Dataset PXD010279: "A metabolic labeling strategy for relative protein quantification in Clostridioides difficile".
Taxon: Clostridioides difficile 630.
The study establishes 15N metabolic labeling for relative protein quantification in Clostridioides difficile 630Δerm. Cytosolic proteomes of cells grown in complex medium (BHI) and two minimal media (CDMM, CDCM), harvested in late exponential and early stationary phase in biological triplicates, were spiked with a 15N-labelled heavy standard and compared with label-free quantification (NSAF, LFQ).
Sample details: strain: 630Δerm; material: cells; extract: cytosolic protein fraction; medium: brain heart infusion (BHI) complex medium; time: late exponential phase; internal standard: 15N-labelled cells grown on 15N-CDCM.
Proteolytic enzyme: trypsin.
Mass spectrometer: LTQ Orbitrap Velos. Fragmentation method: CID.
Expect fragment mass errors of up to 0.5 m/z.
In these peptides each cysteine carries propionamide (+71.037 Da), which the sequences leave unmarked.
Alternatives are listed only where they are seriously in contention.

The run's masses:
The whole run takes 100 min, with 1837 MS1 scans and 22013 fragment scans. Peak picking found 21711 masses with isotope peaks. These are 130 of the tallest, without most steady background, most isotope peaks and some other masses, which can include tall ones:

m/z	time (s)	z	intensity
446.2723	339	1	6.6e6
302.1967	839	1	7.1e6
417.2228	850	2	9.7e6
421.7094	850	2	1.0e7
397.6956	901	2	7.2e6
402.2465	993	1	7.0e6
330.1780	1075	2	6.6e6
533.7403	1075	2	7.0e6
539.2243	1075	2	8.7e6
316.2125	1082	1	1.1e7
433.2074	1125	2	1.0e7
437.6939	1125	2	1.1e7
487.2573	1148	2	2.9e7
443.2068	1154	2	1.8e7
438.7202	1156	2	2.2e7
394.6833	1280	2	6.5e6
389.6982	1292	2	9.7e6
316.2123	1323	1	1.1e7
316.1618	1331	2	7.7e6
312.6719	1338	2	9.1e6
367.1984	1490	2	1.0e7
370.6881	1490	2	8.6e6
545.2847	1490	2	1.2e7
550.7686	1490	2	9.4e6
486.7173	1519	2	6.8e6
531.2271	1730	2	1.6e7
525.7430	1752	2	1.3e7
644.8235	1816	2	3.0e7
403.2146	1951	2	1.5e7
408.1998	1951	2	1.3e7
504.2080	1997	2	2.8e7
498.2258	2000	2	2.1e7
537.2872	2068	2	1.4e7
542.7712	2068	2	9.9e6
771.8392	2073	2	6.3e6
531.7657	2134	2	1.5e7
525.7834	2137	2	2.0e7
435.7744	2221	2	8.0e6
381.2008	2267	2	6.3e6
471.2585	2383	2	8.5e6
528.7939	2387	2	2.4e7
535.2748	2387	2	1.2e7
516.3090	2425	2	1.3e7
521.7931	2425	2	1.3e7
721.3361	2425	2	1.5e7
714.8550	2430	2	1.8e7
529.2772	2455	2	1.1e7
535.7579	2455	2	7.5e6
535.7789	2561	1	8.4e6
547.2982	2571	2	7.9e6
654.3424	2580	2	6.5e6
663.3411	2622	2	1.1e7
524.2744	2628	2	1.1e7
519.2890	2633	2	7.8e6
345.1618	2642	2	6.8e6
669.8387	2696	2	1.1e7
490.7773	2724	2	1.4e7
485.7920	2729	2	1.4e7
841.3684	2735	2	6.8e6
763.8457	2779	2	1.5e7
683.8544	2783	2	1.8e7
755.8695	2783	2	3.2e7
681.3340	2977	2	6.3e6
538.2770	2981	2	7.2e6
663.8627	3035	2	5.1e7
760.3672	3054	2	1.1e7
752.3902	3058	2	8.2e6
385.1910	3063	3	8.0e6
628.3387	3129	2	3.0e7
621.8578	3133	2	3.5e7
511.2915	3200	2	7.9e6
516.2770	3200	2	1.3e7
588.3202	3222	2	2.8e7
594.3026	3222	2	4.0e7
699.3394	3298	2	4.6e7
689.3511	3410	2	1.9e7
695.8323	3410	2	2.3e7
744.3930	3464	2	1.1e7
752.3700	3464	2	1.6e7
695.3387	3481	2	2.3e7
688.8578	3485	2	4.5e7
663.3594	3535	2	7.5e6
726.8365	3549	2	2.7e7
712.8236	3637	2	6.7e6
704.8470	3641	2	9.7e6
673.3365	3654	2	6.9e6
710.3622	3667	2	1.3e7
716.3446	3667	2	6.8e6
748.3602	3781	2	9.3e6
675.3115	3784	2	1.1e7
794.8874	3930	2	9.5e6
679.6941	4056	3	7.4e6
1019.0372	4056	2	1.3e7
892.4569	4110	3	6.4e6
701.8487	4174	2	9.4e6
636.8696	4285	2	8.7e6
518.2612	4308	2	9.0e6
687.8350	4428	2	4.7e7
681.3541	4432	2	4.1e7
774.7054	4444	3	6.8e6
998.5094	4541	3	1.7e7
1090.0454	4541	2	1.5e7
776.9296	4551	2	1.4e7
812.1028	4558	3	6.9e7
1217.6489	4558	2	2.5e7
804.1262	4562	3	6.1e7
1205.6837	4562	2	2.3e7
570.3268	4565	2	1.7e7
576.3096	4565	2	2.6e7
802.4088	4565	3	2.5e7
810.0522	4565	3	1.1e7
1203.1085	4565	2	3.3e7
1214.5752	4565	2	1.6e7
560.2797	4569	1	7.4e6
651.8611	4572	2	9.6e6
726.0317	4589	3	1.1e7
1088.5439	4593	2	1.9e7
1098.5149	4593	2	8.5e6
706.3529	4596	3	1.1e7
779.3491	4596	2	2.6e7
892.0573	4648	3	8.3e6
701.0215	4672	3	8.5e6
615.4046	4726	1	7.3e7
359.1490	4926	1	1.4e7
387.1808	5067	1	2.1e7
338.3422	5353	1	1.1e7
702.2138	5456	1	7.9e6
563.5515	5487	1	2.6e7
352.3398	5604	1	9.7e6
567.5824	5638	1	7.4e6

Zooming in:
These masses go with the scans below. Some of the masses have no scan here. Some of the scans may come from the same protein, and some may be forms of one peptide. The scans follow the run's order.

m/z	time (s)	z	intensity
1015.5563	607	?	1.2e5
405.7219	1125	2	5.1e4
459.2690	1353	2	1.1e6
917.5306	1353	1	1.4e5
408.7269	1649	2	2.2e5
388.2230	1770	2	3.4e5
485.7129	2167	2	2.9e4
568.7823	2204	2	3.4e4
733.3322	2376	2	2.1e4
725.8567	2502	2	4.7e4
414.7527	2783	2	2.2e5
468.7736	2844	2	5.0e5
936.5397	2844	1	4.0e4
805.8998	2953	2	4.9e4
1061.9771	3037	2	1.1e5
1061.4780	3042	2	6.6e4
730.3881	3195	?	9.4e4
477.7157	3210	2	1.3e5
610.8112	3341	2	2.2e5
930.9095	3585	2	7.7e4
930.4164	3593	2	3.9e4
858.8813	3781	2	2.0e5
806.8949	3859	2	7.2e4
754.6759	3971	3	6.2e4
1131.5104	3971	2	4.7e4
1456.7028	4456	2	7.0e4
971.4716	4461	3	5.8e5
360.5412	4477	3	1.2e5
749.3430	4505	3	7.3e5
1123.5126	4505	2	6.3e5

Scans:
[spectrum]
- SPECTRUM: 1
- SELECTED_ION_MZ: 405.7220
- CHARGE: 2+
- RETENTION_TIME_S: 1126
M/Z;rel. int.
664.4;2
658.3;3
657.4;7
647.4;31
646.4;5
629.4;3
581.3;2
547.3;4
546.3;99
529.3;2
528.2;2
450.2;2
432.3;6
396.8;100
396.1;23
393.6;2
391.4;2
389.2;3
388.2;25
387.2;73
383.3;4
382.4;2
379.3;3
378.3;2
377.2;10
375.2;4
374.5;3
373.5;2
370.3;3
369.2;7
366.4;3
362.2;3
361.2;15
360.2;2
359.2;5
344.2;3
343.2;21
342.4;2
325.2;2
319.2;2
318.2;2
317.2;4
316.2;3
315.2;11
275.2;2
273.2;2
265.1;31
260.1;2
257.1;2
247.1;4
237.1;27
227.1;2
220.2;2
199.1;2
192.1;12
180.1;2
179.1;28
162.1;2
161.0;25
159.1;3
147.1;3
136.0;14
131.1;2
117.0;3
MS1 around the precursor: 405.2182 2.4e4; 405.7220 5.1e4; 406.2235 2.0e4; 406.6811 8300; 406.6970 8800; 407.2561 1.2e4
Identified fragments:
m/z 147.1: y1
m/z 237.1: a2
m/z 247.1: b2-H2O
m/z 260.1: y2
m/z 265.1: b2
m/z 315.2: y6-H2O^2
m/z 343.2: y3-H2O
m/z 361.2: y3
m/z 379.3: b3
m/z 396.8: precursor-H2O^2
m/z 450.2: b4
m/z 546.3: y5
m/z 547.3: y5 M+1
m/z 629.4: y6-H2O
m/z 646.4: b6-H2O
m/z 647.4: y6
m/z 664.4: b6
Candidate sequences: {"YTNATIK": "99%"}

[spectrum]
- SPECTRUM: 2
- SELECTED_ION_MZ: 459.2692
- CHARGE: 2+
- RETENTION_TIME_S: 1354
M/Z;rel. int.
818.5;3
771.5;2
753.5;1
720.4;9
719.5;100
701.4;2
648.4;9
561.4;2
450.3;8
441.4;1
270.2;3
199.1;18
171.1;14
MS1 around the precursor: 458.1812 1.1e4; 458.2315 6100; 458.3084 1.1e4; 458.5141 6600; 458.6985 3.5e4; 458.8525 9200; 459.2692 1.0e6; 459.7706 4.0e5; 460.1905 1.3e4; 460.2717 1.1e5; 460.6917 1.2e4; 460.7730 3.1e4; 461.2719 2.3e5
Identified fragments:
m/z 171.1: a2
m/z 199.1: b2
m/z 270.2: b3
m/z 450.3: precursor-H2O^2
m/z 561.4: y5
m/z 648.4: y6
m/z 701.4: y7-H2O
m/z 719.5: y7
m/z 720.4: y7 M+1
m/z 753.5: b8-H2O
m/z 771.5: b8
m/z 818.5: y8
Candidate sequences: {"VVASETAIK": "99%"}

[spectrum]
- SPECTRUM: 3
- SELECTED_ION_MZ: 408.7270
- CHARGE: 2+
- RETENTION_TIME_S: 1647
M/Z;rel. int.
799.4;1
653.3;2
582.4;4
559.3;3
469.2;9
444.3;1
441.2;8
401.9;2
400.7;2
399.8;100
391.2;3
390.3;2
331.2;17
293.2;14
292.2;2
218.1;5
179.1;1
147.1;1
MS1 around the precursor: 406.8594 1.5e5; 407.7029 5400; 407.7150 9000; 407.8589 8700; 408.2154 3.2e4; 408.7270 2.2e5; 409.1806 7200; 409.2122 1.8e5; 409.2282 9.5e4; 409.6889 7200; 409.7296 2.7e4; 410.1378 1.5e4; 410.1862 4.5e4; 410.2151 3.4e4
Identified fragments:
m/z 147.1: y1
m/z 218.1: y2
m/z 331.2: y3
m/z 399.8: precursor-H2O^2
m/z 469.2: b4-NH3
m/z 559.3: y5
m/z 582.4: b5-NH3
m/z 653.3: b6-NH3
Candidate sequences: {"QEDILAK": "99%"}

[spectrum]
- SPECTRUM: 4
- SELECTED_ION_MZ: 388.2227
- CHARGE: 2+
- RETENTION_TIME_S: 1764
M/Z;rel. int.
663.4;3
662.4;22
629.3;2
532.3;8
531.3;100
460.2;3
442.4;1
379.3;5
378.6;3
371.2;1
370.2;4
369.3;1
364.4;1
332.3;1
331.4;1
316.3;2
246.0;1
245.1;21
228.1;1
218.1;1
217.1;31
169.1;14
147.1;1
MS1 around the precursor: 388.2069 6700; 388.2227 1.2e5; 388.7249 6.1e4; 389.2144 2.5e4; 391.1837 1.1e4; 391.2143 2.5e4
Identified fragments:
m/z 217.1: a2
m/z 245.1: b2
m/z 379.3: precursor-H2O^2
m/z 460.2: y4
m/z 531.3: y5
m/z 532.3: y5 M+1
m/z 629.3: b6
m/z 662.4: y6
m/z 663.4: y6 M+1
Candidate sequences: {"IMAEAIK": "99%"}

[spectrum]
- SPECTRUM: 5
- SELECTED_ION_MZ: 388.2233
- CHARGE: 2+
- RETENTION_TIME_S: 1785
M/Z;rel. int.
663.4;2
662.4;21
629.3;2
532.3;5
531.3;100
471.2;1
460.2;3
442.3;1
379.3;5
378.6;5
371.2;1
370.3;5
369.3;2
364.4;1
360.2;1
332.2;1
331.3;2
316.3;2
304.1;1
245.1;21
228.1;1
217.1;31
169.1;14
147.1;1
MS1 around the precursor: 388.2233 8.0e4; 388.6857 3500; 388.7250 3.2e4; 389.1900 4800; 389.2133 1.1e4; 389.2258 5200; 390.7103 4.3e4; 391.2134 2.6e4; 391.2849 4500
The same precursor as scan 4 and at about the same time. Recurring here: that scan's b2, b6, y4, y5 and y6.
Identified fragments:
m/z 147.1: y1
m/z 217.1: a2
m/z 245.1: b2
m/z 379.3: precursor-H2O^2
m/z 460.2: y4
m/z 531.3: y5
m/z 532.3: y5 M+1
m/z 629.3: b6
m/z 662.4: y6
m/z 663.4: y6 M+1
Candidate sequences: {"IMAEAIK": "99%"}

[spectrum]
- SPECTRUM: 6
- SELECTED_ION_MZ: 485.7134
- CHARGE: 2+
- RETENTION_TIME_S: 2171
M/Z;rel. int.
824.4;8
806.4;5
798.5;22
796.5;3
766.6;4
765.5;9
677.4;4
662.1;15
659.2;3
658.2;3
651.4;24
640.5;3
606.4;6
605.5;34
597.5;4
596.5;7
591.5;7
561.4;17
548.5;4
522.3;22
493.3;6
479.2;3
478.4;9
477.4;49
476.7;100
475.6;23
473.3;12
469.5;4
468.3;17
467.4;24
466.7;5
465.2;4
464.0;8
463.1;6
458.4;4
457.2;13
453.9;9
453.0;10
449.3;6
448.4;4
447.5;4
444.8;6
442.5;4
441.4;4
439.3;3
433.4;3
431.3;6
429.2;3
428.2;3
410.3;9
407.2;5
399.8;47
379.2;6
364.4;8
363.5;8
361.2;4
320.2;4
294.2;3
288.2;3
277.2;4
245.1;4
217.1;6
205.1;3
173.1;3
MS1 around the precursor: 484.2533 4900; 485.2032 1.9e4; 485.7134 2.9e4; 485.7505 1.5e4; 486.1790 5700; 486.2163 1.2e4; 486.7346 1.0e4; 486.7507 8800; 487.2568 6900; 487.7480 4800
Identified fragments:
m/z 173.1: b2
m/z 277.2: y2-NH3
m/z 294.2: y2
m/z 320.2: b3
m/z 399.8: y6^2
m/z 407.2: y3
m/z 431.3: b4-H2O
m/z 449.3: b4
m/z 457.2: y7^2
m/z 476.7: precursor-H2O^2
m/z 522.3: y4
m/z 651.4: y5
m/z 677.4: b6
m/z 798.5: y6
m/z 806.4: b7-H2O
m/z 824.4: b7
Candidate sequences: {"GDFEDIM(+15.99)K": "99%"}

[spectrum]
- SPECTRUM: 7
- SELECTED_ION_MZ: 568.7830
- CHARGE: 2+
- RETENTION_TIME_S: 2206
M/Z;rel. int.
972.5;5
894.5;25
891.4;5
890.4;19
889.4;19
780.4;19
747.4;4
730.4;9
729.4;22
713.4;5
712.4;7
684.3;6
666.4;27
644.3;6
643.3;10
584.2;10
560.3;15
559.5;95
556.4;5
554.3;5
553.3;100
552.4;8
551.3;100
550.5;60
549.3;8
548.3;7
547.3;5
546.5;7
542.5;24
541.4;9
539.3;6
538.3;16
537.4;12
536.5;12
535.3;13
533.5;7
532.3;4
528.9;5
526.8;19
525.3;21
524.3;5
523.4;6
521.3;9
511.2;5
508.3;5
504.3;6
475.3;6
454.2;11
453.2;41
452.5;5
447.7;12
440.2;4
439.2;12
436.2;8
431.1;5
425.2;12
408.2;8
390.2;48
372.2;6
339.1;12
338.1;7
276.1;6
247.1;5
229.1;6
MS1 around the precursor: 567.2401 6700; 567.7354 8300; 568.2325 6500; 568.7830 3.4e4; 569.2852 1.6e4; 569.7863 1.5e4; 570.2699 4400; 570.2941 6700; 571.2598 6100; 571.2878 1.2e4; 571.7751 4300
Identified fragments:
m/z 276.1: y2
m/z 339.1: b3-H2O
m/z 372.2: y3-H2O
m/z 390.2: y3
m/z 447.7: y7^2
m/z 453.2: b4-H2O
m/z 504.3: y8^2
m/z 535.3: y4-H2O
m/z 553.3: y4
m/z 554.3: y4 M+1
m/z 559.5: precursor-H2O^2
m/z 584.2: b5
m/z 666.4: y5
m/z 729.4: b6-H2O
m/z 747.4: b6
m/z 780.4: y6
m/z 894.5: y7
m/z 972.5: b8-H2O
Candidate sequences: {"ELNNLYNEK": "99%"}

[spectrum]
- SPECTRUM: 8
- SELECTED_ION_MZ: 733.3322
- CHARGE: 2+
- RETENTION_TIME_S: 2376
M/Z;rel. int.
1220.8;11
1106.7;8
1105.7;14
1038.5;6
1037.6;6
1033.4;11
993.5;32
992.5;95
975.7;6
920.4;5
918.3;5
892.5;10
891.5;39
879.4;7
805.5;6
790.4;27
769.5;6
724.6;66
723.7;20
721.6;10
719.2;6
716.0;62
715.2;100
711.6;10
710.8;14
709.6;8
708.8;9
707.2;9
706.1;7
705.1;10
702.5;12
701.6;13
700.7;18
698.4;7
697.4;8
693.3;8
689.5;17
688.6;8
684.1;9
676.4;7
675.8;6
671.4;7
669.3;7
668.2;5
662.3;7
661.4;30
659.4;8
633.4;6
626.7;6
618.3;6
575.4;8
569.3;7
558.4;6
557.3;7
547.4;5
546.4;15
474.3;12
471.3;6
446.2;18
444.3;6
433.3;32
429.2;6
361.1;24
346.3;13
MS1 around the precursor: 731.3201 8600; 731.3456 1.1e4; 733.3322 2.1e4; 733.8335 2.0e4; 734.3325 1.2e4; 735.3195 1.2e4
Identified fragments:
m/z 346.3: y3
m/z 361.1: b3
m/z 433.3: y4
m/z 446.2: a4 or y8^2
m/z 474.3: b4
m/z 546.4: y5
m/z 557.3: b5-H2O
m/z 575.4: b5
m/z 661.4: y6
m/z 662.3: y6 M+1
m/z 676.4: b6
m/z 724.6: precursor-H2O^2
m/z 790.4: y7
m/z 805.5: b7
m/z 891.5: y8
m/z 892.5: y8 M+1
m/z 920.4: b8
m/z 992.5: y9
m/z 993.5: y9 M+1
m/z 1033.4: b9
m/z 1105.7: y10
m/z 1106.7: y10 M+1
Candidate sequences: {"MNDITTEDISGNR": "99%"}

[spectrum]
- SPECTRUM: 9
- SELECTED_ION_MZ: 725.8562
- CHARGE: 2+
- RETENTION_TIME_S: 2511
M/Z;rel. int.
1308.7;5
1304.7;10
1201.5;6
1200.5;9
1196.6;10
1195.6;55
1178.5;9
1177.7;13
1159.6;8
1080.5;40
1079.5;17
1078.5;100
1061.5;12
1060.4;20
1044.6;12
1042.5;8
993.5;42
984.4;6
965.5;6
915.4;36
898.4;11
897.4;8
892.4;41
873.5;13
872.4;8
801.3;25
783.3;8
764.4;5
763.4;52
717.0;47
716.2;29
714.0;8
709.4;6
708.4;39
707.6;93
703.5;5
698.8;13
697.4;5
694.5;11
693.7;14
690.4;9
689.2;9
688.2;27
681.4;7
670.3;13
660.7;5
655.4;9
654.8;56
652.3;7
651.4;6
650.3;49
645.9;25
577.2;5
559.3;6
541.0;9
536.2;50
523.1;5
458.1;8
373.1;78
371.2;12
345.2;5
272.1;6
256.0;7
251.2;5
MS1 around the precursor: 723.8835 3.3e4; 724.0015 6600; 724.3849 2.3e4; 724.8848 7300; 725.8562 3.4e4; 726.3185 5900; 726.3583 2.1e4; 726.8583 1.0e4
Identified fragments:
m/z 256.0: b3
m/z 371.2: b4
m/z 373.1: y3
m/z 458.1: b5
m/z 536.2: y4
m/z 559.3: b6
m/z 645.9: y11-H2O^2
m/z 650.3: y5
m/z 651.4: y5 M+1
m/z 654.8: y11^2
m/z 670.3: b7-H2O
m/z 681.4: y12-H2O^2
m/z 688.2: b7
m/z 689.2: b7 M+1
m/z 690.4: y12^2
m/z 717.0: precursor-H2O^2
m/z 763.4: y6
m/z 764.4: y6 M+1
m/z 783.3: b8-H2O
m/z 801.3: b8
m/z 892.4: y7
m/z 897.4: b9-H2O
m/z 898.4: b9-NH3
m/z 915.4: b9
m/z 993.5: y8
m/z 1060.4: b10-H2O
m/z 1078.5: b10
m/z 1079.5: b10 M+1
m/z 1080.5: y9
m/z 1195.6: y10
m/z 1196.6: y10 M+1
m/z 1304.7: b12
m/z 1308.7: y11
Candidate sequences: {"AAIDSTEINYPEK": "99%"}

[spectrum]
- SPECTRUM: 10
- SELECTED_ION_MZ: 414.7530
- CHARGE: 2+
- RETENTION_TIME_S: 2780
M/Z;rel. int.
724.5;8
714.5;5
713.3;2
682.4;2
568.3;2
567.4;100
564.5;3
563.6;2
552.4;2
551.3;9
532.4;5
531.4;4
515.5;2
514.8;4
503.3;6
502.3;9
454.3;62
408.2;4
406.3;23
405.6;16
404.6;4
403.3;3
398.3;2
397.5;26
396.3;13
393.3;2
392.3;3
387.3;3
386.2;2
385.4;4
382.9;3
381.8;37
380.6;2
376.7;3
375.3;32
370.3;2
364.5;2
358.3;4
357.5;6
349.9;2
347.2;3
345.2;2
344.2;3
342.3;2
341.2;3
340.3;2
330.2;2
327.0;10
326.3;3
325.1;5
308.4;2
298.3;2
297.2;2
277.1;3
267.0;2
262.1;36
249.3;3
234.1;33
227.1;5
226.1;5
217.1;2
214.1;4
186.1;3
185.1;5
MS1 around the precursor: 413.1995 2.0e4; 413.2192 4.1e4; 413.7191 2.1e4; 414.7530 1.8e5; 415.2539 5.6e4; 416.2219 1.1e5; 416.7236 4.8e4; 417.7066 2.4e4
Identified fragments:
m/z 234.1: a2
m/z 262.1: b2
m/z 347.2: a3
m/z 375.3: b3
m/z 405.6: precursor-H2O^2
m/z 454.3: y4
m/z 551.3: b5-H2O
m/z 567.4: y5
m/z 568.3: y5 M+1
m/z 682.4: b6
m/z 714.5: y6
Candidate sequences: {"NFIPPIK": "98%"}

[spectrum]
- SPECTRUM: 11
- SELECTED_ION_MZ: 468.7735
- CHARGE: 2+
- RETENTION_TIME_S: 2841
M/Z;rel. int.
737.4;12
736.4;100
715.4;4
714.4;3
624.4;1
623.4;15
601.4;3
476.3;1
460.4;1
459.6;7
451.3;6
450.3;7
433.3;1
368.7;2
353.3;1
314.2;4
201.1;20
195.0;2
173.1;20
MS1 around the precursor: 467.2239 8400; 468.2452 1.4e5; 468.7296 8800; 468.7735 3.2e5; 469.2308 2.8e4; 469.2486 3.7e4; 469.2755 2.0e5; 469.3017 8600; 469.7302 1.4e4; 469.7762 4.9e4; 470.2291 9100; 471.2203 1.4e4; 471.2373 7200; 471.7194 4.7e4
Identified fragments:
m/z 173.1: a2
m/z 201.1: b2
m/z 314.2: b3
m/z 623.4: y5
m/z 624.4: y5 M+1
m/z 736.4: y6
m/z 737.4: y6 M+1
Candidate sequences: {"TVLFETVK": "90%"}

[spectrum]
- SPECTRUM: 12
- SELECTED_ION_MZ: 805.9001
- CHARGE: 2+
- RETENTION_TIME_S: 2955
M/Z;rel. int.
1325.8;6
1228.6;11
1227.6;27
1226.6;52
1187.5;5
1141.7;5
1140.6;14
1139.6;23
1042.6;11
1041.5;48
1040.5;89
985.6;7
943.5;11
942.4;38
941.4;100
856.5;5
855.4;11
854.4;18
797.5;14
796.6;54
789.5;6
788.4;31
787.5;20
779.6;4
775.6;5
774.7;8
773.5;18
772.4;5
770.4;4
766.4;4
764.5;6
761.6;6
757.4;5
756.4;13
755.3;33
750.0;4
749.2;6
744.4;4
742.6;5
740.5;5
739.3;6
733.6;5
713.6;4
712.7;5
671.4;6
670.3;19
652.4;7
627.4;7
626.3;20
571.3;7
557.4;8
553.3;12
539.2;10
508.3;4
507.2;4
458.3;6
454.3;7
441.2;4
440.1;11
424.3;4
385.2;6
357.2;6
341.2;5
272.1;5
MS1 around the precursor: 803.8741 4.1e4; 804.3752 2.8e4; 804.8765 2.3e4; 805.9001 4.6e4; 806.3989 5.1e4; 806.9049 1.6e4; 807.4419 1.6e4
Identified fragments:
m/z 357.2: a4
m/z 385.2: b4
m/z 424.3: y3
m/z 454.3: b5-H2O
m/z 539.2: y4
m/z 553.3: b6-H2O
m/z 571.3: b6
m/z 626.3: y5
m/z 627.4: y5 M+1
m/z 652.4: b7-H2O
m/z 670.3: b7
m/z 671.4: b7 M+1
m/z 739.3: b8-H2O
m/z 755.3: y6
m/z 756.4: y6 M+1
m/z 796.6: precursor-H2O^2
m/z 854.4: y7
m/z 855.4: y7 M+1
m/z 856.5: b9
m/z 941.4: y8
m/z 942.4: y8 M+1
m/z 985.6: b10
m/z 1040.5: y9
m/z 1041.5: y9 M+1
m/z 1139.6: y10
m/z 1140.6: y10 M+1
m/z 1187.5: b12
m/z 1226.6: y11
m/z 1227.6: y11 M+1
m/z 1325.8: y12
Candidate sequences: {"IN(+0.98)GVSVVSVESDNYK": "95%"}

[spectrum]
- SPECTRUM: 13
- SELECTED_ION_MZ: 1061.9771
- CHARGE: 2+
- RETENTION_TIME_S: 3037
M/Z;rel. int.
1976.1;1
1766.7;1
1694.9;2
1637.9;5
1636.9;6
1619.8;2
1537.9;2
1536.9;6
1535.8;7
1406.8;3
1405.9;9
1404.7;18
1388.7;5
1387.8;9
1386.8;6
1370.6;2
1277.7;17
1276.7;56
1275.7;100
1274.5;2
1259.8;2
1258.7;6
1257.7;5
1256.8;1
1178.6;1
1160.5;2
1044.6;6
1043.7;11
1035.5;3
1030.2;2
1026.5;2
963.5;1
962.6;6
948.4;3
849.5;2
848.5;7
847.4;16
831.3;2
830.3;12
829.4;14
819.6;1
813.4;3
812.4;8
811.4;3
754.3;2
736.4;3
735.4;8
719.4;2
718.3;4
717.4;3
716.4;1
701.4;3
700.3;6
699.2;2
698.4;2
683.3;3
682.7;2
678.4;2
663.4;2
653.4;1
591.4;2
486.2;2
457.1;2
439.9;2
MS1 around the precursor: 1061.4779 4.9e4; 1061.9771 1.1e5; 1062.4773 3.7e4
Identified fragments:
m/z 486.2: b4
m/z 591.4: y5
m/z 678.4: y6
m/z 700.3: b6-H2O
m/z 717.4: y7-H2O
m/z 735.4: y7
m/z 736.4: y7 M+1
m/z 829.4: b7-H2O
m/z 847.4: b7
m/z 962.6: y9
m/z 963.5: y9 M+1
m/z 1258.7: y12-NH3
m/z 1259.8: y12-NH3 M+1
m/z 1274.5: b11
m/z 1275.7: y12
m/z 1276.7: y12 M+1
m/z 1370.6: b12-NH3
m/z 1386.8: y13-H2O
m/z 1387.8: b12
m/z 1388.7: b12 M+1
m/z 1404.7: y13
m/z 1405.9: y13 M+1
m/z 1535.8: y14
m/z 1536.9: y14 M+1
m/z 1619.8: y15-NH3
m/z 1636.9: y15
m/z 1637.9: y15 M+1
Candidate sequences: {"LNEETMEPDTNLGSDDLTK via the M+1 peak": "99%"}

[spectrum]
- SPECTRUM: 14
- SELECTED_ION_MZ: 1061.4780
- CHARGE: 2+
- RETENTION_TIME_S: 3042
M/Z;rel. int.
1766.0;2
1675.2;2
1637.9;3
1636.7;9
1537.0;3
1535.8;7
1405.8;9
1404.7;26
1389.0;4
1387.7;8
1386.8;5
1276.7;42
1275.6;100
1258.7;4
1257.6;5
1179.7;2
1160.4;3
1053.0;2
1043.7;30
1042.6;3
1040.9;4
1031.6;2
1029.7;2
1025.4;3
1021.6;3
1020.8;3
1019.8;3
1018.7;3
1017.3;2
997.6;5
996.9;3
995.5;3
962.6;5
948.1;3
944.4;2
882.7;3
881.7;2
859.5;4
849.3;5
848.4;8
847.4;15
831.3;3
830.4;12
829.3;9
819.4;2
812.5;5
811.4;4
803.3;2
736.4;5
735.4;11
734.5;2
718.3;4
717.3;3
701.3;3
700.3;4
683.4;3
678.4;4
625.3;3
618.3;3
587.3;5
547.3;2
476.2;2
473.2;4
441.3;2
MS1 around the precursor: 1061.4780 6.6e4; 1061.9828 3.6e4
Identified fragments:
m/z 476.2: y4
m/z 587.3: b5
m/z 678.4: y6
m/z 700.3: b6-H2O
m/z 717.3: y7-H2O
m/z 735.4: y7
m/z 736.4: y7 M+1
m/z 819.4: a7
m/z 829.3: b7-H2O
m/z 830.4: b7-NH3
m/z 831.3: b7-NH3 M+1
m/z 847.4: b7
m/z 944.4: b8
m/z 948.1: y17^2
m/z 962.6: y9
m/z 1042.6: b9-NH3
m/z 1160.4: b10
m/z 1275.6: y12
m/z 1276.7: y12 M+1
m/z 1386.8: y13-H2O
m/z 1404.7: y13
m/z 1405.8: y13 M+1
m/z 1535.8: y14
m/z 1636.7: y15
m/z 1637.9: y15 M+1
Candidate sequences: {"LNEETMEPDTNLGSDDLTK": "99%"}

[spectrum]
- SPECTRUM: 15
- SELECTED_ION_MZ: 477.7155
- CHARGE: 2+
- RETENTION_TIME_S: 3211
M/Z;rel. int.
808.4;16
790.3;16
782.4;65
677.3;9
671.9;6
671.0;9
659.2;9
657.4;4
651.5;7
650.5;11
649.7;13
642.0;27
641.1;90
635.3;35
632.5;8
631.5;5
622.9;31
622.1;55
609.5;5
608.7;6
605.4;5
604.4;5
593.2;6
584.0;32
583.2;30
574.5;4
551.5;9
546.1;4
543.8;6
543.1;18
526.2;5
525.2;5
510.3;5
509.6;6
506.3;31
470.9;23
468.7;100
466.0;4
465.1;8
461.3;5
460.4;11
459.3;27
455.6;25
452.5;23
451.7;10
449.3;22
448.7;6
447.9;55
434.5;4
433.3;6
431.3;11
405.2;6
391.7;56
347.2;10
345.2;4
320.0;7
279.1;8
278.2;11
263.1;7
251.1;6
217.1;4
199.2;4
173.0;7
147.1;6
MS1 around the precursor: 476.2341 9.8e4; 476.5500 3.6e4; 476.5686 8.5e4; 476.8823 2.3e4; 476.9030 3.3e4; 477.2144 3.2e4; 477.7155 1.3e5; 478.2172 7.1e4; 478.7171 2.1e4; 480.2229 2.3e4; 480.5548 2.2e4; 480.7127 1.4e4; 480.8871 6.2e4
Relative to scan 6, this peptide measures about 16.00 Da lighter. The peaks in common include scan 6's b2, b3 and b6. Shifted by that mass: that scan's b7 to 808.4, y2 to 278.2, y4 to 506.3, y5 to 635.3, y6 to 782.4.
Identified fragments:
m/z 147.1: y1
m/z 173.0: b2
m/z 278.2: y2
m/z 320.0: b3
m/z 391.7: y6^2
m/z 449.3: y7^2 or b4
m/z 468.7: precursor-H2O^2
m/z 506.3: y4
m/z 546.1: b5-H2O
m/z 635.3: y5
m/z 659.2: b6-H2O
m/z 677.3: b6
m/z 782.4: y6
m/z 790.3: b7-H2O
m/z 808.4: b7
Candidate sequences: {"GDFEDIMK": "99%"}

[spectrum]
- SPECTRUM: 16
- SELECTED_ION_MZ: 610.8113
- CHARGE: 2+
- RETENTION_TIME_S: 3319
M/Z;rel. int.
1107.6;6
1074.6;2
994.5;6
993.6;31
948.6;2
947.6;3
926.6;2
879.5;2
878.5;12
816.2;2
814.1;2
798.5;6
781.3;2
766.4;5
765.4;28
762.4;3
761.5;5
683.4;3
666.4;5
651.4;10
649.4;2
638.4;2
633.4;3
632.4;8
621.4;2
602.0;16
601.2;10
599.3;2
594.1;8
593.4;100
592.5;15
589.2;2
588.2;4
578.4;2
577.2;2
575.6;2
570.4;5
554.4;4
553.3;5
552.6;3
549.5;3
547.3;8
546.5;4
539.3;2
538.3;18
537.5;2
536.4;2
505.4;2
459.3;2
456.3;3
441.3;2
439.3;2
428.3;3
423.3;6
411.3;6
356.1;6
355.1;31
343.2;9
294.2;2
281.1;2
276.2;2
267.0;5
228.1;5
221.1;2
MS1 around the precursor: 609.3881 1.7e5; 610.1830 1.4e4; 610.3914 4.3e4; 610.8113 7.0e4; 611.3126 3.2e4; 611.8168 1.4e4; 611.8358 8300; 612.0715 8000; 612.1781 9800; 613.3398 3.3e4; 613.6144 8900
Identified fragments:
m/z 228.1: b2
m/z 276.2: y2
m/z 343.2: b3
m/z 423.3: y3
m/z 428.3: a4
m/z 439.3: b4-NH3
m/z 456.3: b4
m/z 538.3: y4
m/z 539.3: y4 M+1
m/z 553.3: b5-NH3
m/z 570.4: b5
m/z 602.0: precursor-H2O^2
m/z 651.4: y5
m/z 666.4: b6-NH3
m/z 683.4: b6
m/z 765.4: y6
m/z 766.4: y6 M+1
m/z 798.5: b7
m/z 878.5: y7
m/z 879.5: y7 M+1
m/z 993.6: y8
m/z 994.5: y8 M+1
m/z 1074.6: b9
m/z 1107.6: y9
Candidate sequences: {"LNDLNIDFEK": "99%"}

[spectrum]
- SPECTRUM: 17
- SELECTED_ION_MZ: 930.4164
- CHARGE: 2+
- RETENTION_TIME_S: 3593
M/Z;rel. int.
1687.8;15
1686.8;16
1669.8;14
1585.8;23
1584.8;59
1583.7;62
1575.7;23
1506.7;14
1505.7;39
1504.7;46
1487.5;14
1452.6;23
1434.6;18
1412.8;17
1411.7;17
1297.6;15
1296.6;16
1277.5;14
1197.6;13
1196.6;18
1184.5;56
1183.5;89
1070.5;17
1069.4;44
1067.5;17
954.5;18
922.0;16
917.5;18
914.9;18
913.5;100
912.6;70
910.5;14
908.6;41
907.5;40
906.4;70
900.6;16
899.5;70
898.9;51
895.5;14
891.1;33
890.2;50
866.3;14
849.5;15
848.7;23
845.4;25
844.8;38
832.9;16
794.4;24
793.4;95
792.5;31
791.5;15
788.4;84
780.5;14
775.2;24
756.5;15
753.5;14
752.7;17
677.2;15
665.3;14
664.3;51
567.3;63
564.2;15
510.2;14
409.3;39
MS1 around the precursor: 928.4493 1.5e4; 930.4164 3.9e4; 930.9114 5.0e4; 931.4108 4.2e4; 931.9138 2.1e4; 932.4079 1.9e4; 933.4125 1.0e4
Identified fragments:
m/z 564.2: b5
m/z 664.3: y6
m/z 665.3: y6 M+1
m/z 677.2: b6
m/z 791.5: b7
m/z 792.5: y14^2
m/z 793.4: y7
m/z 794.4: y7 M+1
m/z 906.4: y8
m/z 907.5: y8 M+1
m/z 954.5: b8
m/z 1067.5: b9
m/z 1069.4: y9
m/z 1070.5: y9 M+1
m/z 1183.5: y10
m/z 1184.5: y10 M+1
m/z 1196.6: b10
m/z 1197.6: b10 M+1
m/z 1296.6: y11
m/z 1297.6: y11 M+1
m/z 1411.7: y12
m/z 1412.8: y12 M+1
m/z 1452.6: b13-NH3
m/z 1583.7: y14
Candidate sequences: {"YIGDDINYIEGSEDEK": "99%"}

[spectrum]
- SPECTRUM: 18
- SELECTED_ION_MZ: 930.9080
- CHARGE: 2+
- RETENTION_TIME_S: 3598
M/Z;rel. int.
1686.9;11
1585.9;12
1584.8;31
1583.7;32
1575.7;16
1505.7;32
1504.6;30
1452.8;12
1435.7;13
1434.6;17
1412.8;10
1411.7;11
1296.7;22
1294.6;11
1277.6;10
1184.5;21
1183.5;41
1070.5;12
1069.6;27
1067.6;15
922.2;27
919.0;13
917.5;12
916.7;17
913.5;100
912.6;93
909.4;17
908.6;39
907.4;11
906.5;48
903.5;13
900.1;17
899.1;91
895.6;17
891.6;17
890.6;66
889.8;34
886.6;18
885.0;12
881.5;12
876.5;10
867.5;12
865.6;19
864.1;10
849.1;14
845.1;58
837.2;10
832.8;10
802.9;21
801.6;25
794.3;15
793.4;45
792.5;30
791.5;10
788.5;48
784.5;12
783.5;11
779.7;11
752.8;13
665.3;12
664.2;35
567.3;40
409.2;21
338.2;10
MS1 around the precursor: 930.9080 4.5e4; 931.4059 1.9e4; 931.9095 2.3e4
Identified fragments:
m/z 664.2: y6
m/z 665.3: y6 M+1
m/z 791.5: b7
m/z 792.5: y14^2
m/z 793.4: y7
m/z 794.3: y7 M+1
m/z 849.1: y15^2
m/z 906.5: y8
m/z 907.4: y8 M+1
m/z 1067.6: b9
m/z 1069.6: y9
m/z 1070.5: y9 M+1
m/z 1183.5: y10
m/z 1184.5: y10 M+1
m/z 1296.7: y11
m/z 1411.7: y12
m/z 1412.8: y12 M+1
m/z 1583.7: y14
Candidate sequences: {"YIGDDINYIEGSEDEK via the M+1 peak": "90%"}

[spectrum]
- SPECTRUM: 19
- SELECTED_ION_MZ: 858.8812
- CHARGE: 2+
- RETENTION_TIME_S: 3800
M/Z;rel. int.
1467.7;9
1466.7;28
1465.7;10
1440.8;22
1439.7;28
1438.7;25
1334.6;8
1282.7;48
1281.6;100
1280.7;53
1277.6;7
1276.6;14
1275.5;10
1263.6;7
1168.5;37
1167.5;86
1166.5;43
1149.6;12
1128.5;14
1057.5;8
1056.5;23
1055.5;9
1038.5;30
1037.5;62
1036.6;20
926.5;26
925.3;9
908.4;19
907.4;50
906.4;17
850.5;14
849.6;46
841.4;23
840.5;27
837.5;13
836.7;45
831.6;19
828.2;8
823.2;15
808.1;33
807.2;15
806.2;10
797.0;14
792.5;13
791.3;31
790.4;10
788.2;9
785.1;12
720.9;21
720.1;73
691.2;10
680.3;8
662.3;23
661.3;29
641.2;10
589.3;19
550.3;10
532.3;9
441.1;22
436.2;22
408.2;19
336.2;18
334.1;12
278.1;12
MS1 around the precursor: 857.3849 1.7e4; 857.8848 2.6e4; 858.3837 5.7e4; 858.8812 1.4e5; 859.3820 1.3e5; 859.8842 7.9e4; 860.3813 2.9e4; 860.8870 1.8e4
Identified fragments: none made
Candidate sequences: unknown

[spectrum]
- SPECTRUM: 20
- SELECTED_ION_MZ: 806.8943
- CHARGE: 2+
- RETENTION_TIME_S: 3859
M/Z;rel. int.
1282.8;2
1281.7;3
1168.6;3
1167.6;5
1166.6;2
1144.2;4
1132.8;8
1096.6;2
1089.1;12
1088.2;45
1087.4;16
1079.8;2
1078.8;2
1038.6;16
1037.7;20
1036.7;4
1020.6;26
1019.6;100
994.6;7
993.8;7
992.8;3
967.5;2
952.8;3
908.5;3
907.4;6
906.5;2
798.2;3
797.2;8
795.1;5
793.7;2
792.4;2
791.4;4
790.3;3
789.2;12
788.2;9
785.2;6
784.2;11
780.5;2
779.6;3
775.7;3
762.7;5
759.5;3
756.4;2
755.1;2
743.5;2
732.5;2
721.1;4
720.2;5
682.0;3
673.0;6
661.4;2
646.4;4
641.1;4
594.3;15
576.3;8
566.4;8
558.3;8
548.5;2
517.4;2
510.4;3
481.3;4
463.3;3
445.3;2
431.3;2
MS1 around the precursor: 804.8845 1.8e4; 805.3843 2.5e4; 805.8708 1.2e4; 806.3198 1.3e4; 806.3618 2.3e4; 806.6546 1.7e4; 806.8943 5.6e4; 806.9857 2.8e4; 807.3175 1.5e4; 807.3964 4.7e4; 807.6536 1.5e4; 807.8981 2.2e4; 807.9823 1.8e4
Identified fragments:
m/z 463.3: b4-H2O
m/z 481.3: b4
m/z 517.4: y4
m/z 566.4: a5
m/z 576.3: b5-H2O
m/z 594.3: b5
m/z 646.4: y5
m/z 759.5: y6
m/z 967.5: b8
m/z 1019.6: y8
m/z 1020.6: y8 M+1
m/z 1096.6: b9
m/z 1132.8: y9
Candidate sequences: {"YSTEIPYLENDIR": "99%"}

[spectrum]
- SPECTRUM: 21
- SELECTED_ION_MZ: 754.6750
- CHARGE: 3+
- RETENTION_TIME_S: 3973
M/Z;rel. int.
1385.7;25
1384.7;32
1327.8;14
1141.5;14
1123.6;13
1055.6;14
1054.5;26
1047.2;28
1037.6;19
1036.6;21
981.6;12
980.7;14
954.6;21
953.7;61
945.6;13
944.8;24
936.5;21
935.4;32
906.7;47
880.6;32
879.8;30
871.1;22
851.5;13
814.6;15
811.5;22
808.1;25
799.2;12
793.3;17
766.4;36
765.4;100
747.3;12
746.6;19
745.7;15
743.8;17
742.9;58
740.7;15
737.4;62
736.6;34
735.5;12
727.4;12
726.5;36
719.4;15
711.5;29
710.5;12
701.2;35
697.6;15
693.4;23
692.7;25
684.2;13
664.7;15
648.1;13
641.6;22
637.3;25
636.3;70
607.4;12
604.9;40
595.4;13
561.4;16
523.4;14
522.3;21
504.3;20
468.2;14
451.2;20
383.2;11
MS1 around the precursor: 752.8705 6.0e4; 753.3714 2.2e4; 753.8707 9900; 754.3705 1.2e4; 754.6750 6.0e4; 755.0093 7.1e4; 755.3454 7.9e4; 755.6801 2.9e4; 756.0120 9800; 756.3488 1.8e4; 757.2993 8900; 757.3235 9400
Identified fragments:
m/z 383.2: y6^2
m/z 451.2: y3
m/z 468.2: y8^2
m/z 504.3: b5
m/z 522.3: y4
m/z 561.4: y10^2 or b6
m/z 604.9: y11^2
m/z 636.3: y5
m/z 637.3: y5 M+1
m/z 664.7: b13^2
m/z 726.5: y13^2
m/z 747.3: y6-H2O
m/z 765.4: y6
m/z 766.4: y6 M+1
m/z 793.3: b8-H2O
m/z 808.1: y14^2
m/z 811.5: b8
m/z 851.5: y15^2
m/z 871.1: b17^2 or y16-H2O^2
m/z 879.8: y16^2
m/z 906.7: b18^2
m/z 935.4: y8
m/z 936.5: y8 M+1
m/z 953.7: y17^2
m/z 1054.5: b10
m/z 1055.6: b10 M+1
m/z 1123.6: b11-H2O
m/z 1141.5: b11
m/z 1384.7: b14
m/z 1385.7: b14 M+1
Candidate sequences: {"VASVFGSYGWSGEGIENAM(+15.99)ER": "99%"}

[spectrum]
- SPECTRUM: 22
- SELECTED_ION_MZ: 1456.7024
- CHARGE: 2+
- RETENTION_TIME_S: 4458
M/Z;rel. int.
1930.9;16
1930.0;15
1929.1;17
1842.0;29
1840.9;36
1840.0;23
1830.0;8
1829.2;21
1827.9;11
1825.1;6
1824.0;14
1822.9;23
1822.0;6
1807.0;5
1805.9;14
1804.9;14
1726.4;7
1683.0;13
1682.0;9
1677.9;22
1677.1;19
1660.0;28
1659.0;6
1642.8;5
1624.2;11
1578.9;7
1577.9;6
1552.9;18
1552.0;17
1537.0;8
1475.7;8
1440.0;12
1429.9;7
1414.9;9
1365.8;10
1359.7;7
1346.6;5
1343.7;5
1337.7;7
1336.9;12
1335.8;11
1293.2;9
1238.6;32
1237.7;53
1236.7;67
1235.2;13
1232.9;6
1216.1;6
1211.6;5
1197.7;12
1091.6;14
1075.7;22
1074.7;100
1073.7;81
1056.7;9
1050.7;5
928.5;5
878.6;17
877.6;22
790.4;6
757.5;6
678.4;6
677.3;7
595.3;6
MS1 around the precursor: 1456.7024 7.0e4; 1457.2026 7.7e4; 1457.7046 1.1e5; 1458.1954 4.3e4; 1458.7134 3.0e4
Identified fragments:
m/z 757.5: b9
m/z 790.4: y7
m/z 877.6: y8
m/z 1056.7: y10-NH3
m/z 1073.7: y10
m/z 1232.9: b13
m/z 1236.7: y11
m/z 1237.7: y11 M+1
m/z 1335.8: y12
m/z 1343.7: b14-H2O
m/z 1552.0: y14
m/z 1552.9: y14 M+1
m/z 1577.9: b16
m/z 1578.9: b16 M+1
m/z 1659.0: b17-H2O
m/z 1660.0: b17-NH3
m/z 1822.0: b18-H2O
m/z 1822.9: b18-NH3
m/z 1824.0: b18-NH3 M+1
m/z 1827.9: y16
m/z 1840.0: b18
m/z 1929.1: y17
m/z 1930.0: y17 M+1
Candidate sequences: {"IAGANASGDNLTFESEVYPVSLDAMNVK": "90%"}

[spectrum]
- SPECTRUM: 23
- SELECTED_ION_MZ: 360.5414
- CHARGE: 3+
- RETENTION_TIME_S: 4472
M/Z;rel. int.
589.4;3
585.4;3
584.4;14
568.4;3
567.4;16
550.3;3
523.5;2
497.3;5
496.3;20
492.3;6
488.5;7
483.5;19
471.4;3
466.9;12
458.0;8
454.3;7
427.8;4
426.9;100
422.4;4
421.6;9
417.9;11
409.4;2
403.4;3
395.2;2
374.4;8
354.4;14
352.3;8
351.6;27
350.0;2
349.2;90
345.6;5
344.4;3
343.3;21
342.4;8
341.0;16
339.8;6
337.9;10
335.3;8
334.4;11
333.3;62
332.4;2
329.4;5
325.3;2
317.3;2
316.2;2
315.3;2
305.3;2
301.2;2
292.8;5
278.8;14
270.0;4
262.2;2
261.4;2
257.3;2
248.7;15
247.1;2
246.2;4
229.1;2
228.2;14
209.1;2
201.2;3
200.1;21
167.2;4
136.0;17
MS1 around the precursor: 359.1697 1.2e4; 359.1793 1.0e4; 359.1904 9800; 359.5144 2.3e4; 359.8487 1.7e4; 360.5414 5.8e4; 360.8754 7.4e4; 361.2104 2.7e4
Identified fragments:
m/z 136.0: imm. Y
m/z 200.1: a2
m/z 228.2: b2
m/z 246.2: y2
m/z 248.7: y4^2
m/z 305.3: y5^2
m/z 333.3: y3
m/z 417.9: b7^2 or y7-H2O^2
m/z 426.9: y7^2
m/z 471.4: b4
m/z 483.5: y8^2
m/z 496.3: y4
m/z 497.3: y4 M+1
m/z 584.4: b5
m/z 585.4: b5 M+1
Candidate sequences: {"NIKDLYSVK": "99%"}

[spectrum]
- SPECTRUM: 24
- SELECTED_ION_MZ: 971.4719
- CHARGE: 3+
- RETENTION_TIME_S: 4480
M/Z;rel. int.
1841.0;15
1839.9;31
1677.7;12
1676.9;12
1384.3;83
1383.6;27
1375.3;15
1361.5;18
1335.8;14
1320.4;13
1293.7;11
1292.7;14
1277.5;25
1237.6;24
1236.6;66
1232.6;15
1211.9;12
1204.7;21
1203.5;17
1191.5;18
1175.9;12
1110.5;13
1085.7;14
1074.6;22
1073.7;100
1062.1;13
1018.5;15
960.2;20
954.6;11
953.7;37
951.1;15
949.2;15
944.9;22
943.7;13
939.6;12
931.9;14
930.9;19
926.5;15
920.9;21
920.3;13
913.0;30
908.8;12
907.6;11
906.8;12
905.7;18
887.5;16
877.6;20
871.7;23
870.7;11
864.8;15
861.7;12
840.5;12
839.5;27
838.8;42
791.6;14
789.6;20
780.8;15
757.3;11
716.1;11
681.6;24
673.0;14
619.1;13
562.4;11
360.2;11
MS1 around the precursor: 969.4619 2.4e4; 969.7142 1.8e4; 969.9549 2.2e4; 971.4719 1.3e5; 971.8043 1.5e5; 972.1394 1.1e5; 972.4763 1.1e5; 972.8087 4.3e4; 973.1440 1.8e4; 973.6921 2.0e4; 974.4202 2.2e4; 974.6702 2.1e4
The same neutral mass as scan 22, at another charge and at about the same time. Recurring here: that scan's b9, b13, b18, y8, y10, y11 and y12.
Identified fragments:
m/z 360.2: y3
m/z 562.4: y5
m/z 619.1: y11^2
m/z 681.6: b14^2
m/z 716.1: b15-H2O^2
m/z 757.3: b9
m/z 789.6: b16^2
m/z 838.8: b17^2
m/z 877.6: y8
m/z 905.7: y16-H2O^2
m/z 960.2: b19-H2O^2
m/z 1018.5: b20^2
m/z 1062.1: b21^2
m/z 1073.7: y10
m/z 1074.6: y10 M+1
m/z 1085.7: b12
m/z 1204.7: a13
m/z 1211.9: b24^2
m/z 1232.6: b13
m/z 1236.6: y11
m/z 1237.6: y11 M+1
m/z 1277.5: b25^2
m/z 1335.8: y12
m/z 1361.5: b14
m/z 1383.6: b27^2
m/z 1676.9: b17
m/z 1677.7: b17 M+1
m/z 1839.9: b18
m/z 1841.0: b18 M+1
Candidate sequences: {"IAGANASGDNLTFESEVYPVSLDAMNVK": "90%"}

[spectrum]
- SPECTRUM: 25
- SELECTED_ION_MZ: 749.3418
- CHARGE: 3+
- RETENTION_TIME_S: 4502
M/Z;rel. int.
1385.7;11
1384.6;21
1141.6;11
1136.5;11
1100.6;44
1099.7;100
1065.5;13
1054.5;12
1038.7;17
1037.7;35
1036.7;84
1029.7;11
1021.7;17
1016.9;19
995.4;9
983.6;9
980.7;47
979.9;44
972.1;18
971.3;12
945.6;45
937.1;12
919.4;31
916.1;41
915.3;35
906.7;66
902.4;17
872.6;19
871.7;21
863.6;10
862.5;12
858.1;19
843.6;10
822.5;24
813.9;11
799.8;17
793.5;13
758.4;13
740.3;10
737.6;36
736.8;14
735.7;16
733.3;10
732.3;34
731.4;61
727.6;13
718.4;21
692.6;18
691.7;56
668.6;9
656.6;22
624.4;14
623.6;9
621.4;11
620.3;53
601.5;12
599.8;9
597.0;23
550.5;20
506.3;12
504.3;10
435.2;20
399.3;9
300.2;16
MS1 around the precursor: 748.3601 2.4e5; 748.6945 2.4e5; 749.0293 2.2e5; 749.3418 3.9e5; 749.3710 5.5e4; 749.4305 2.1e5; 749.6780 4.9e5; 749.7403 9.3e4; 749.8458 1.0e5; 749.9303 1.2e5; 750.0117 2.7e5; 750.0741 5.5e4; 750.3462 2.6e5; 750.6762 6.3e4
Relative to scan 21, the neutral mass is about 16.00 Da lighter. Recurring here: scan 21's b5, b10, b11, b14 and b18^2. Moved by the same mass, divided by the ion's charge: that scan's y3 to 435.2, y4 to 506.3, y5 to 620.3, y8 to 919.4, y11^2 to 597.0.
Identified fragments:
m/z 435.2: y3
m/z 504.3: b5
m/z 506.3: y4
m/z 597.0: y11^2
m/z 599.8: b12^2
m/z 620.3: y5
m/z 621.4: y5 M+1
m/z 718.4: y13^2
m/z 793.5: b8-H2O
m/z 799.8: y14^2
m/z 813.9: b16^2
m/z 843.6: y15^2
m/z 862.5: y7
m/z 902.4: y8-NH3
m/z 906.7: b18^2
m/z 919.4: y8
m/z 945.6: y17^2
m/z 972.1: b19^2
m/z 995.4: y18^2
m/z 1036.7: b20^2
m/z 1054.5: b10
m/z 1141.6: b11
m/z 1384.6: b14
m/z 1385.7: b14 M+1
Candidate sequences: {"VASVFGSYGWSGEGIENAMER": "99%"}

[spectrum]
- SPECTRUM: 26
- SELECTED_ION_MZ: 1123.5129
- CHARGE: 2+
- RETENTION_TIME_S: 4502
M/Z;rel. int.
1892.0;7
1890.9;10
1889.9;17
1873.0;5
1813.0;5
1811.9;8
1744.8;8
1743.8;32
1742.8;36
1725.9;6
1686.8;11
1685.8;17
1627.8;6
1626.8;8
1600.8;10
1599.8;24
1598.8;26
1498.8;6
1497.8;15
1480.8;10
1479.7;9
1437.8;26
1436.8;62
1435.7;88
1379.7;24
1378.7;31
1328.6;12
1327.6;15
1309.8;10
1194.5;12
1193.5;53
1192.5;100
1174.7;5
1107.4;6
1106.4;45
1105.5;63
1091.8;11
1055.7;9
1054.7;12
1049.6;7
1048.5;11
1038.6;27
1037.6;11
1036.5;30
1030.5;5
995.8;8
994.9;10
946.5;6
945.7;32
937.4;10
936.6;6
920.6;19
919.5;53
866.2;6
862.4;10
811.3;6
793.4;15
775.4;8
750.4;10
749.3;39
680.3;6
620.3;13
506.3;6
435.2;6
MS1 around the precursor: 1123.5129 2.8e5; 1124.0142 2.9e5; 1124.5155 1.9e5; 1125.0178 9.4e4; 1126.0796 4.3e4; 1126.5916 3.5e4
Same neutral mass as scan 25, in a different charge state and at about the same time. Recurring here: scan 25's b10, y3, y4, y5, y7, y8, y17^2 and y18^2.
Identified fragments:
m/z 435.2: y3
m/z 506.3: y4
m/z 620.3: y5
m/z 749.3: y6
m/z 750.4: y6 M+1
m/z 793.4: b8-H2O
m/z 811.3: b8
m/z 862.4: y7
m/z 919.5: y8
m/z 920.6: y8 M+1
m/z 936.6: y17-H2O^2
m/z 945.7: y17^2
m/z 994.9: y18^2
m/z 1030.5: y9-H2O
m/z 1036.5: b10-H2O
m/z 1037.6: b10-H2O M+1
m/z 1038.6: y19^2
m/z 1048.5: y9
m/z 1049.6: y9 M+1
m/z 1054.7: b10
m/z 1055.7: b10 M+1
m/z 1105.5: y10
m/z 1106.4: y10 M+1
m/z 1174.7: y11-H2O
m/z 1192.5: y11
m/z 1193.5: y11 M+1
m/z 1309.8: b13-H2O
m/z 1327.6: b13
m/z 1328.6: b13 M+1
m/z 1378.7: y12
m/z 1379.7: y12 M+1
m/z 1435.7: y13
m/z 1436.8: y13 M+1
m/z 1479.7: b15-H2O
m/z 1497.8: b15
m/z 1498.8: b15 M+1
m/z 1598.8: y14
m/z 1599.8: y14 M+1
m/z 1626.8: b16
m/z 1627.8: b16 M+1
m/z 1685.8: y15
m/z 1686.8: y15 M+1
m/z 1742.8: y16
m/z 1743.8: y16 M+1
m/z 1811.9: b18
m/z 1813.0: b18 M+1
m/z 1889.9: y17
m/z 1890.9: y17 M+1
Candidate sequences: {"VASVFGSYGWSGEGIENAMER": "99%"}

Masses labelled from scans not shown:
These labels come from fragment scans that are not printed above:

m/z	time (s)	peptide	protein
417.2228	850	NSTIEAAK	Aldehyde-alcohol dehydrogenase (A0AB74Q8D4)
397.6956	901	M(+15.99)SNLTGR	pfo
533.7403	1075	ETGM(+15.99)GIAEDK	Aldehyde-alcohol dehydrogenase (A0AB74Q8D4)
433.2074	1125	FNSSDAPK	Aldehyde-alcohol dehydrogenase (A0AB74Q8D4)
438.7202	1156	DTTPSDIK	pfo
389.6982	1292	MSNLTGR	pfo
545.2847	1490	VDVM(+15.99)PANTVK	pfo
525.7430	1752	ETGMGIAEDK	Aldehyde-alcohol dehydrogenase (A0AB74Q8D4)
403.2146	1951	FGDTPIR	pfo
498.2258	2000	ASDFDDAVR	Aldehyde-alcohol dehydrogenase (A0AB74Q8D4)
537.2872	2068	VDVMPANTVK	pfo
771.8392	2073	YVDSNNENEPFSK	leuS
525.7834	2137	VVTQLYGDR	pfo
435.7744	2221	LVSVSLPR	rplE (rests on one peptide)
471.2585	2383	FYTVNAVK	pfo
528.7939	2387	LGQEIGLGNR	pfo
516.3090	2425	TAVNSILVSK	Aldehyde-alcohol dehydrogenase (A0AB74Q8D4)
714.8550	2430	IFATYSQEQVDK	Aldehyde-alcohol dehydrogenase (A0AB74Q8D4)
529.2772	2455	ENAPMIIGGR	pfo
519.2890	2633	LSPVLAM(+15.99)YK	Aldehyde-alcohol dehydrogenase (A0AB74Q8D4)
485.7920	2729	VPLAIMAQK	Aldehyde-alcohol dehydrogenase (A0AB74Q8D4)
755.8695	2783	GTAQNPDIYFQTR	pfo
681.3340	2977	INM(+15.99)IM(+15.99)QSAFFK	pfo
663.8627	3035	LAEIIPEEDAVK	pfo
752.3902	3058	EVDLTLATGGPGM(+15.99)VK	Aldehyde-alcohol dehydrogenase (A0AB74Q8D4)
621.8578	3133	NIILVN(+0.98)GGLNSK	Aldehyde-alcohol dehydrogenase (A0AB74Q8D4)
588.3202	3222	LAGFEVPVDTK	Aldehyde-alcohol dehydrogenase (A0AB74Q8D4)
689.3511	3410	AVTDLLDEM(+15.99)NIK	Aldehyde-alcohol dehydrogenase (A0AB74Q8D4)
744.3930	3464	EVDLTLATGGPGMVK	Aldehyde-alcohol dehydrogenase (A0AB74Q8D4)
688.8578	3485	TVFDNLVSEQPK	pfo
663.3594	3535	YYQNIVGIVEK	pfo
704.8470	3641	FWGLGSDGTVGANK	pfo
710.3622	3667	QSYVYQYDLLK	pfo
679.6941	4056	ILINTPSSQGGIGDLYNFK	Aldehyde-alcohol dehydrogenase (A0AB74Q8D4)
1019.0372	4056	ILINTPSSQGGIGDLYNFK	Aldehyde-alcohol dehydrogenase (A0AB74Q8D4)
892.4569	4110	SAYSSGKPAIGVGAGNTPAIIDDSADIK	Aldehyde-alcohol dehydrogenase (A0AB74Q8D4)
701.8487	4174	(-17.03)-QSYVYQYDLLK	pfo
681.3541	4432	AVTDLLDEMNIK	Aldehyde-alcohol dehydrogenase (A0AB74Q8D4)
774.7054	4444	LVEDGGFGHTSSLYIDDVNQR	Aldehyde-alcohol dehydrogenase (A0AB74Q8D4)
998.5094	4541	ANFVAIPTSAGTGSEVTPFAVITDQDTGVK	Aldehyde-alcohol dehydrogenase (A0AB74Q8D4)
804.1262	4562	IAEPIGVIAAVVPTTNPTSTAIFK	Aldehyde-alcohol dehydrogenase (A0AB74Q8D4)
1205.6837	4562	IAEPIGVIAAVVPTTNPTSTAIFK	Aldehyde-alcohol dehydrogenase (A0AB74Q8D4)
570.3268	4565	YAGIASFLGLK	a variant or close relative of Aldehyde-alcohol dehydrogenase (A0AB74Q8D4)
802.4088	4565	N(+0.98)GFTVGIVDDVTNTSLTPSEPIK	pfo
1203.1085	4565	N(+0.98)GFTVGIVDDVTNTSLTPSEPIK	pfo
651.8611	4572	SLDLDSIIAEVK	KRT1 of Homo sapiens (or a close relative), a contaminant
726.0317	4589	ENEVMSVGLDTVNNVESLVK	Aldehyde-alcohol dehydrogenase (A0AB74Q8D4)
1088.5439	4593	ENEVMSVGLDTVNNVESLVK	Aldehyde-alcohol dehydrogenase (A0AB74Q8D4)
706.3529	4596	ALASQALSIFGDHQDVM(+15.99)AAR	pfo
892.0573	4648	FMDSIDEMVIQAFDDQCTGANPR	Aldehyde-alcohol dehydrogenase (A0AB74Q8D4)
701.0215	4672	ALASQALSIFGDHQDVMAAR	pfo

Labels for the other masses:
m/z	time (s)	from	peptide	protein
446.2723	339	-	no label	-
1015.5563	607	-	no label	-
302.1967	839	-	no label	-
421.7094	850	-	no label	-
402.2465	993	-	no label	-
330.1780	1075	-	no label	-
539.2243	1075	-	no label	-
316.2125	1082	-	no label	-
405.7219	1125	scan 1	YTNATIK	Transcription antiterminator (Q188W2)
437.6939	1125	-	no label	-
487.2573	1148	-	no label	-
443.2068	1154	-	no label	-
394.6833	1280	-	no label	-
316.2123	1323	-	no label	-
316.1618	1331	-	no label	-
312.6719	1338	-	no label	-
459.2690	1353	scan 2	VVASETAIK	Oxidoreductase (Q186H7)
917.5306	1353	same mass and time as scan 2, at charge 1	VVASETAIK	Oxidoreductase (Q186H7)
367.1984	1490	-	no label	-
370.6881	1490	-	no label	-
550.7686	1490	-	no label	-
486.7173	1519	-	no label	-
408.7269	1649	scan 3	QEDILAK	Oxidoreductase (Q186H7)
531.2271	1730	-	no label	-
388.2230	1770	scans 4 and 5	IMAEAIK	Oxidoreductase (Q186H7)
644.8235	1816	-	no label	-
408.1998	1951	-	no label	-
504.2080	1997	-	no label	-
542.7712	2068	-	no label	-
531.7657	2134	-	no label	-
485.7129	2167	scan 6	GDFEDIM(+15.99)K	Oxidoreductase (Q186H7)
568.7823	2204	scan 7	ELNNLYNEK	Transcription antiterminator (Q188W2)
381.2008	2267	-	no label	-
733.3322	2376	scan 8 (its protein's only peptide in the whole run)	MNDITTEDISGNR	cwp22 (rests on one peptide)
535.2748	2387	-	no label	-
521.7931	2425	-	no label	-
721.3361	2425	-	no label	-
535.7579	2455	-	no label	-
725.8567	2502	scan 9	AAIDSTEINYPEK	Transcription antiterminator (Q188W2)
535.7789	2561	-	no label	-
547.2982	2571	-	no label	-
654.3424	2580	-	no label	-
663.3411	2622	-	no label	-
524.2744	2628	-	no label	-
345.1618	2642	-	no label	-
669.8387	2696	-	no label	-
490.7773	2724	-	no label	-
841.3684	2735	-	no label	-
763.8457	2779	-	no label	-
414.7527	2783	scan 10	NFIPPIK	Oxidoreductase (Q186H7)
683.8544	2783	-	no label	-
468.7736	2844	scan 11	TVLFETVK	Oxidoreductase (Q186H7)
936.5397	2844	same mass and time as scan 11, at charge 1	TVLFETVK	Oxidoreductase (Q186H7)
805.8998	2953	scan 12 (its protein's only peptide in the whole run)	IN(+0.98)GVSVVSVESDNYK	ppaC (rests on one peptide)
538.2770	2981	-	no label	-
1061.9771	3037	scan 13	LNEETMEPDTNLGSDDLTK via the M+1 peak	Serine-aspartate repeat-containing protein SdrF (Q184Y2)
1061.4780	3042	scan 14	LNEETMEPDTNLGSDDLTK	Serine-aspartate repeat-containing protein SdrF (Q184Y2)
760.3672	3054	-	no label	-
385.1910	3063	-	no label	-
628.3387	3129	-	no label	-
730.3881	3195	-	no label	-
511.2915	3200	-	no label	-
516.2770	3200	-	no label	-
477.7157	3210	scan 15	GDFEDIMK	Oxidoreductase (Q186H7)
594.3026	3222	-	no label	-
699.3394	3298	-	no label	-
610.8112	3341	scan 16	LNDLNIDFEK	Oxidoreductase (Q186H7)
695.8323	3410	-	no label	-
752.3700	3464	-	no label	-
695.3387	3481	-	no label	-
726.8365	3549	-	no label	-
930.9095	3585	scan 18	YIGDDINYIEGSEDEK via the M+1 peak	Serine-aspartate repeat-containing protein SdrF (Q184Y2)
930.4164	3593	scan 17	YIGDDINYIEGSEDEK	Serine-aspartate repeat-containing protein SdrF (Q184Y2)
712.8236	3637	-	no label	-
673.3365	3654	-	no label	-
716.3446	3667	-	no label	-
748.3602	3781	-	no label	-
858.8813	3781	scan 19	no label	-
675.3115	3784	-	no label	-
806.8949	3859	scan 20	YSTEIPYLENDIR	Transcription antiterminator (Q188W2)
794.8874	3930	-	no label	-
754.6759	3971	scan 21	VASVFGSYGWSGEGIENAM(+15.99)ER	Oxidoreductase (Q186H7)
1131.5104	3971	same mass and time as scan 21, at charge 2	VASVFGSYGWSGEGIENAM(+15.99)ER	Oxidoreductase (Q186H7)
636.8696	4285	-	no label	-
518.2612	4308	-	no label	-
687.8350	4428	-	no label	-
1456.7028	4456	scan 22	IAGANASGDNLTFESEVYPVSLDAMNVK	Oxidoreductase (Q186H7)
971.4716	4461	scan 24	IAGANASGDNLTFESEVYPVSLDAMNVK	Oxidoreductase (Q186H7)
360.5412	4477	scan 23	NIKDLYSVK	Oxidoreductase (Q186H7)
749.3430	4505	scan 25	VASVFGSYGWSGEGIENAMER	Oxidoreductase (Q186H7)
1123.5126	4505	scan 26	VASVFGSYGWSGEGIENAMER	Oxidoreductase (Q186H7)
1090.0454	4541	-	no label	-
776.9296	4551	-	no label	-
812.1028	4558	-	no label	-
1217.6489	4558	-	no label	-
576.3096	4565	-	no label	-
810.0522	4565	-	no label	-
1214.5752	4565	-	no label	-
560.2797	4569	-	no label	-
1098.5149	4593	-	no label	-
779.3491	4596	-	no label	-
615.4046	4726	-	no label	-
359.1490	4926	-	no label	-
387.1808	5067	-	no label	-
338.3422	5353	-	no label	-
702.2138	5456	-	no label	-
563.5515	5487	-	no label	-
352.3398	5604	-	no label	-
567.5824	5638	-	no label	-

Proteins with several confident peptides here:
- Scans 1, 7, 9 and 20: 4 peptides of Transcription antiterminator (CD630_05160, Q188W2). These scans cover residues 49-57, 309-315, 425-437 and 704-716 of its 944 residues.
- Scans 2, 3, 4, 5, 6, 10, 11, 15, 16, 21, 22, 23, 24, 25 and 26: 10 peptides of Oxidoreductase (CD630_16230, Q186H7). These scans cover residues 48-55, 66-75, 104-112, 272-278, 299-305, 343-363, 563-569, 581-589, 748-775 and 832-839 of its 843 residues.
- Scans 13, 14, 17 and 18: 2 peptides of Serine-aspartate repeat-containing protein SdrF (CD630_31450, Q184Y2). These scans cover residues 661-679 and 820-835 of its 1190 residues.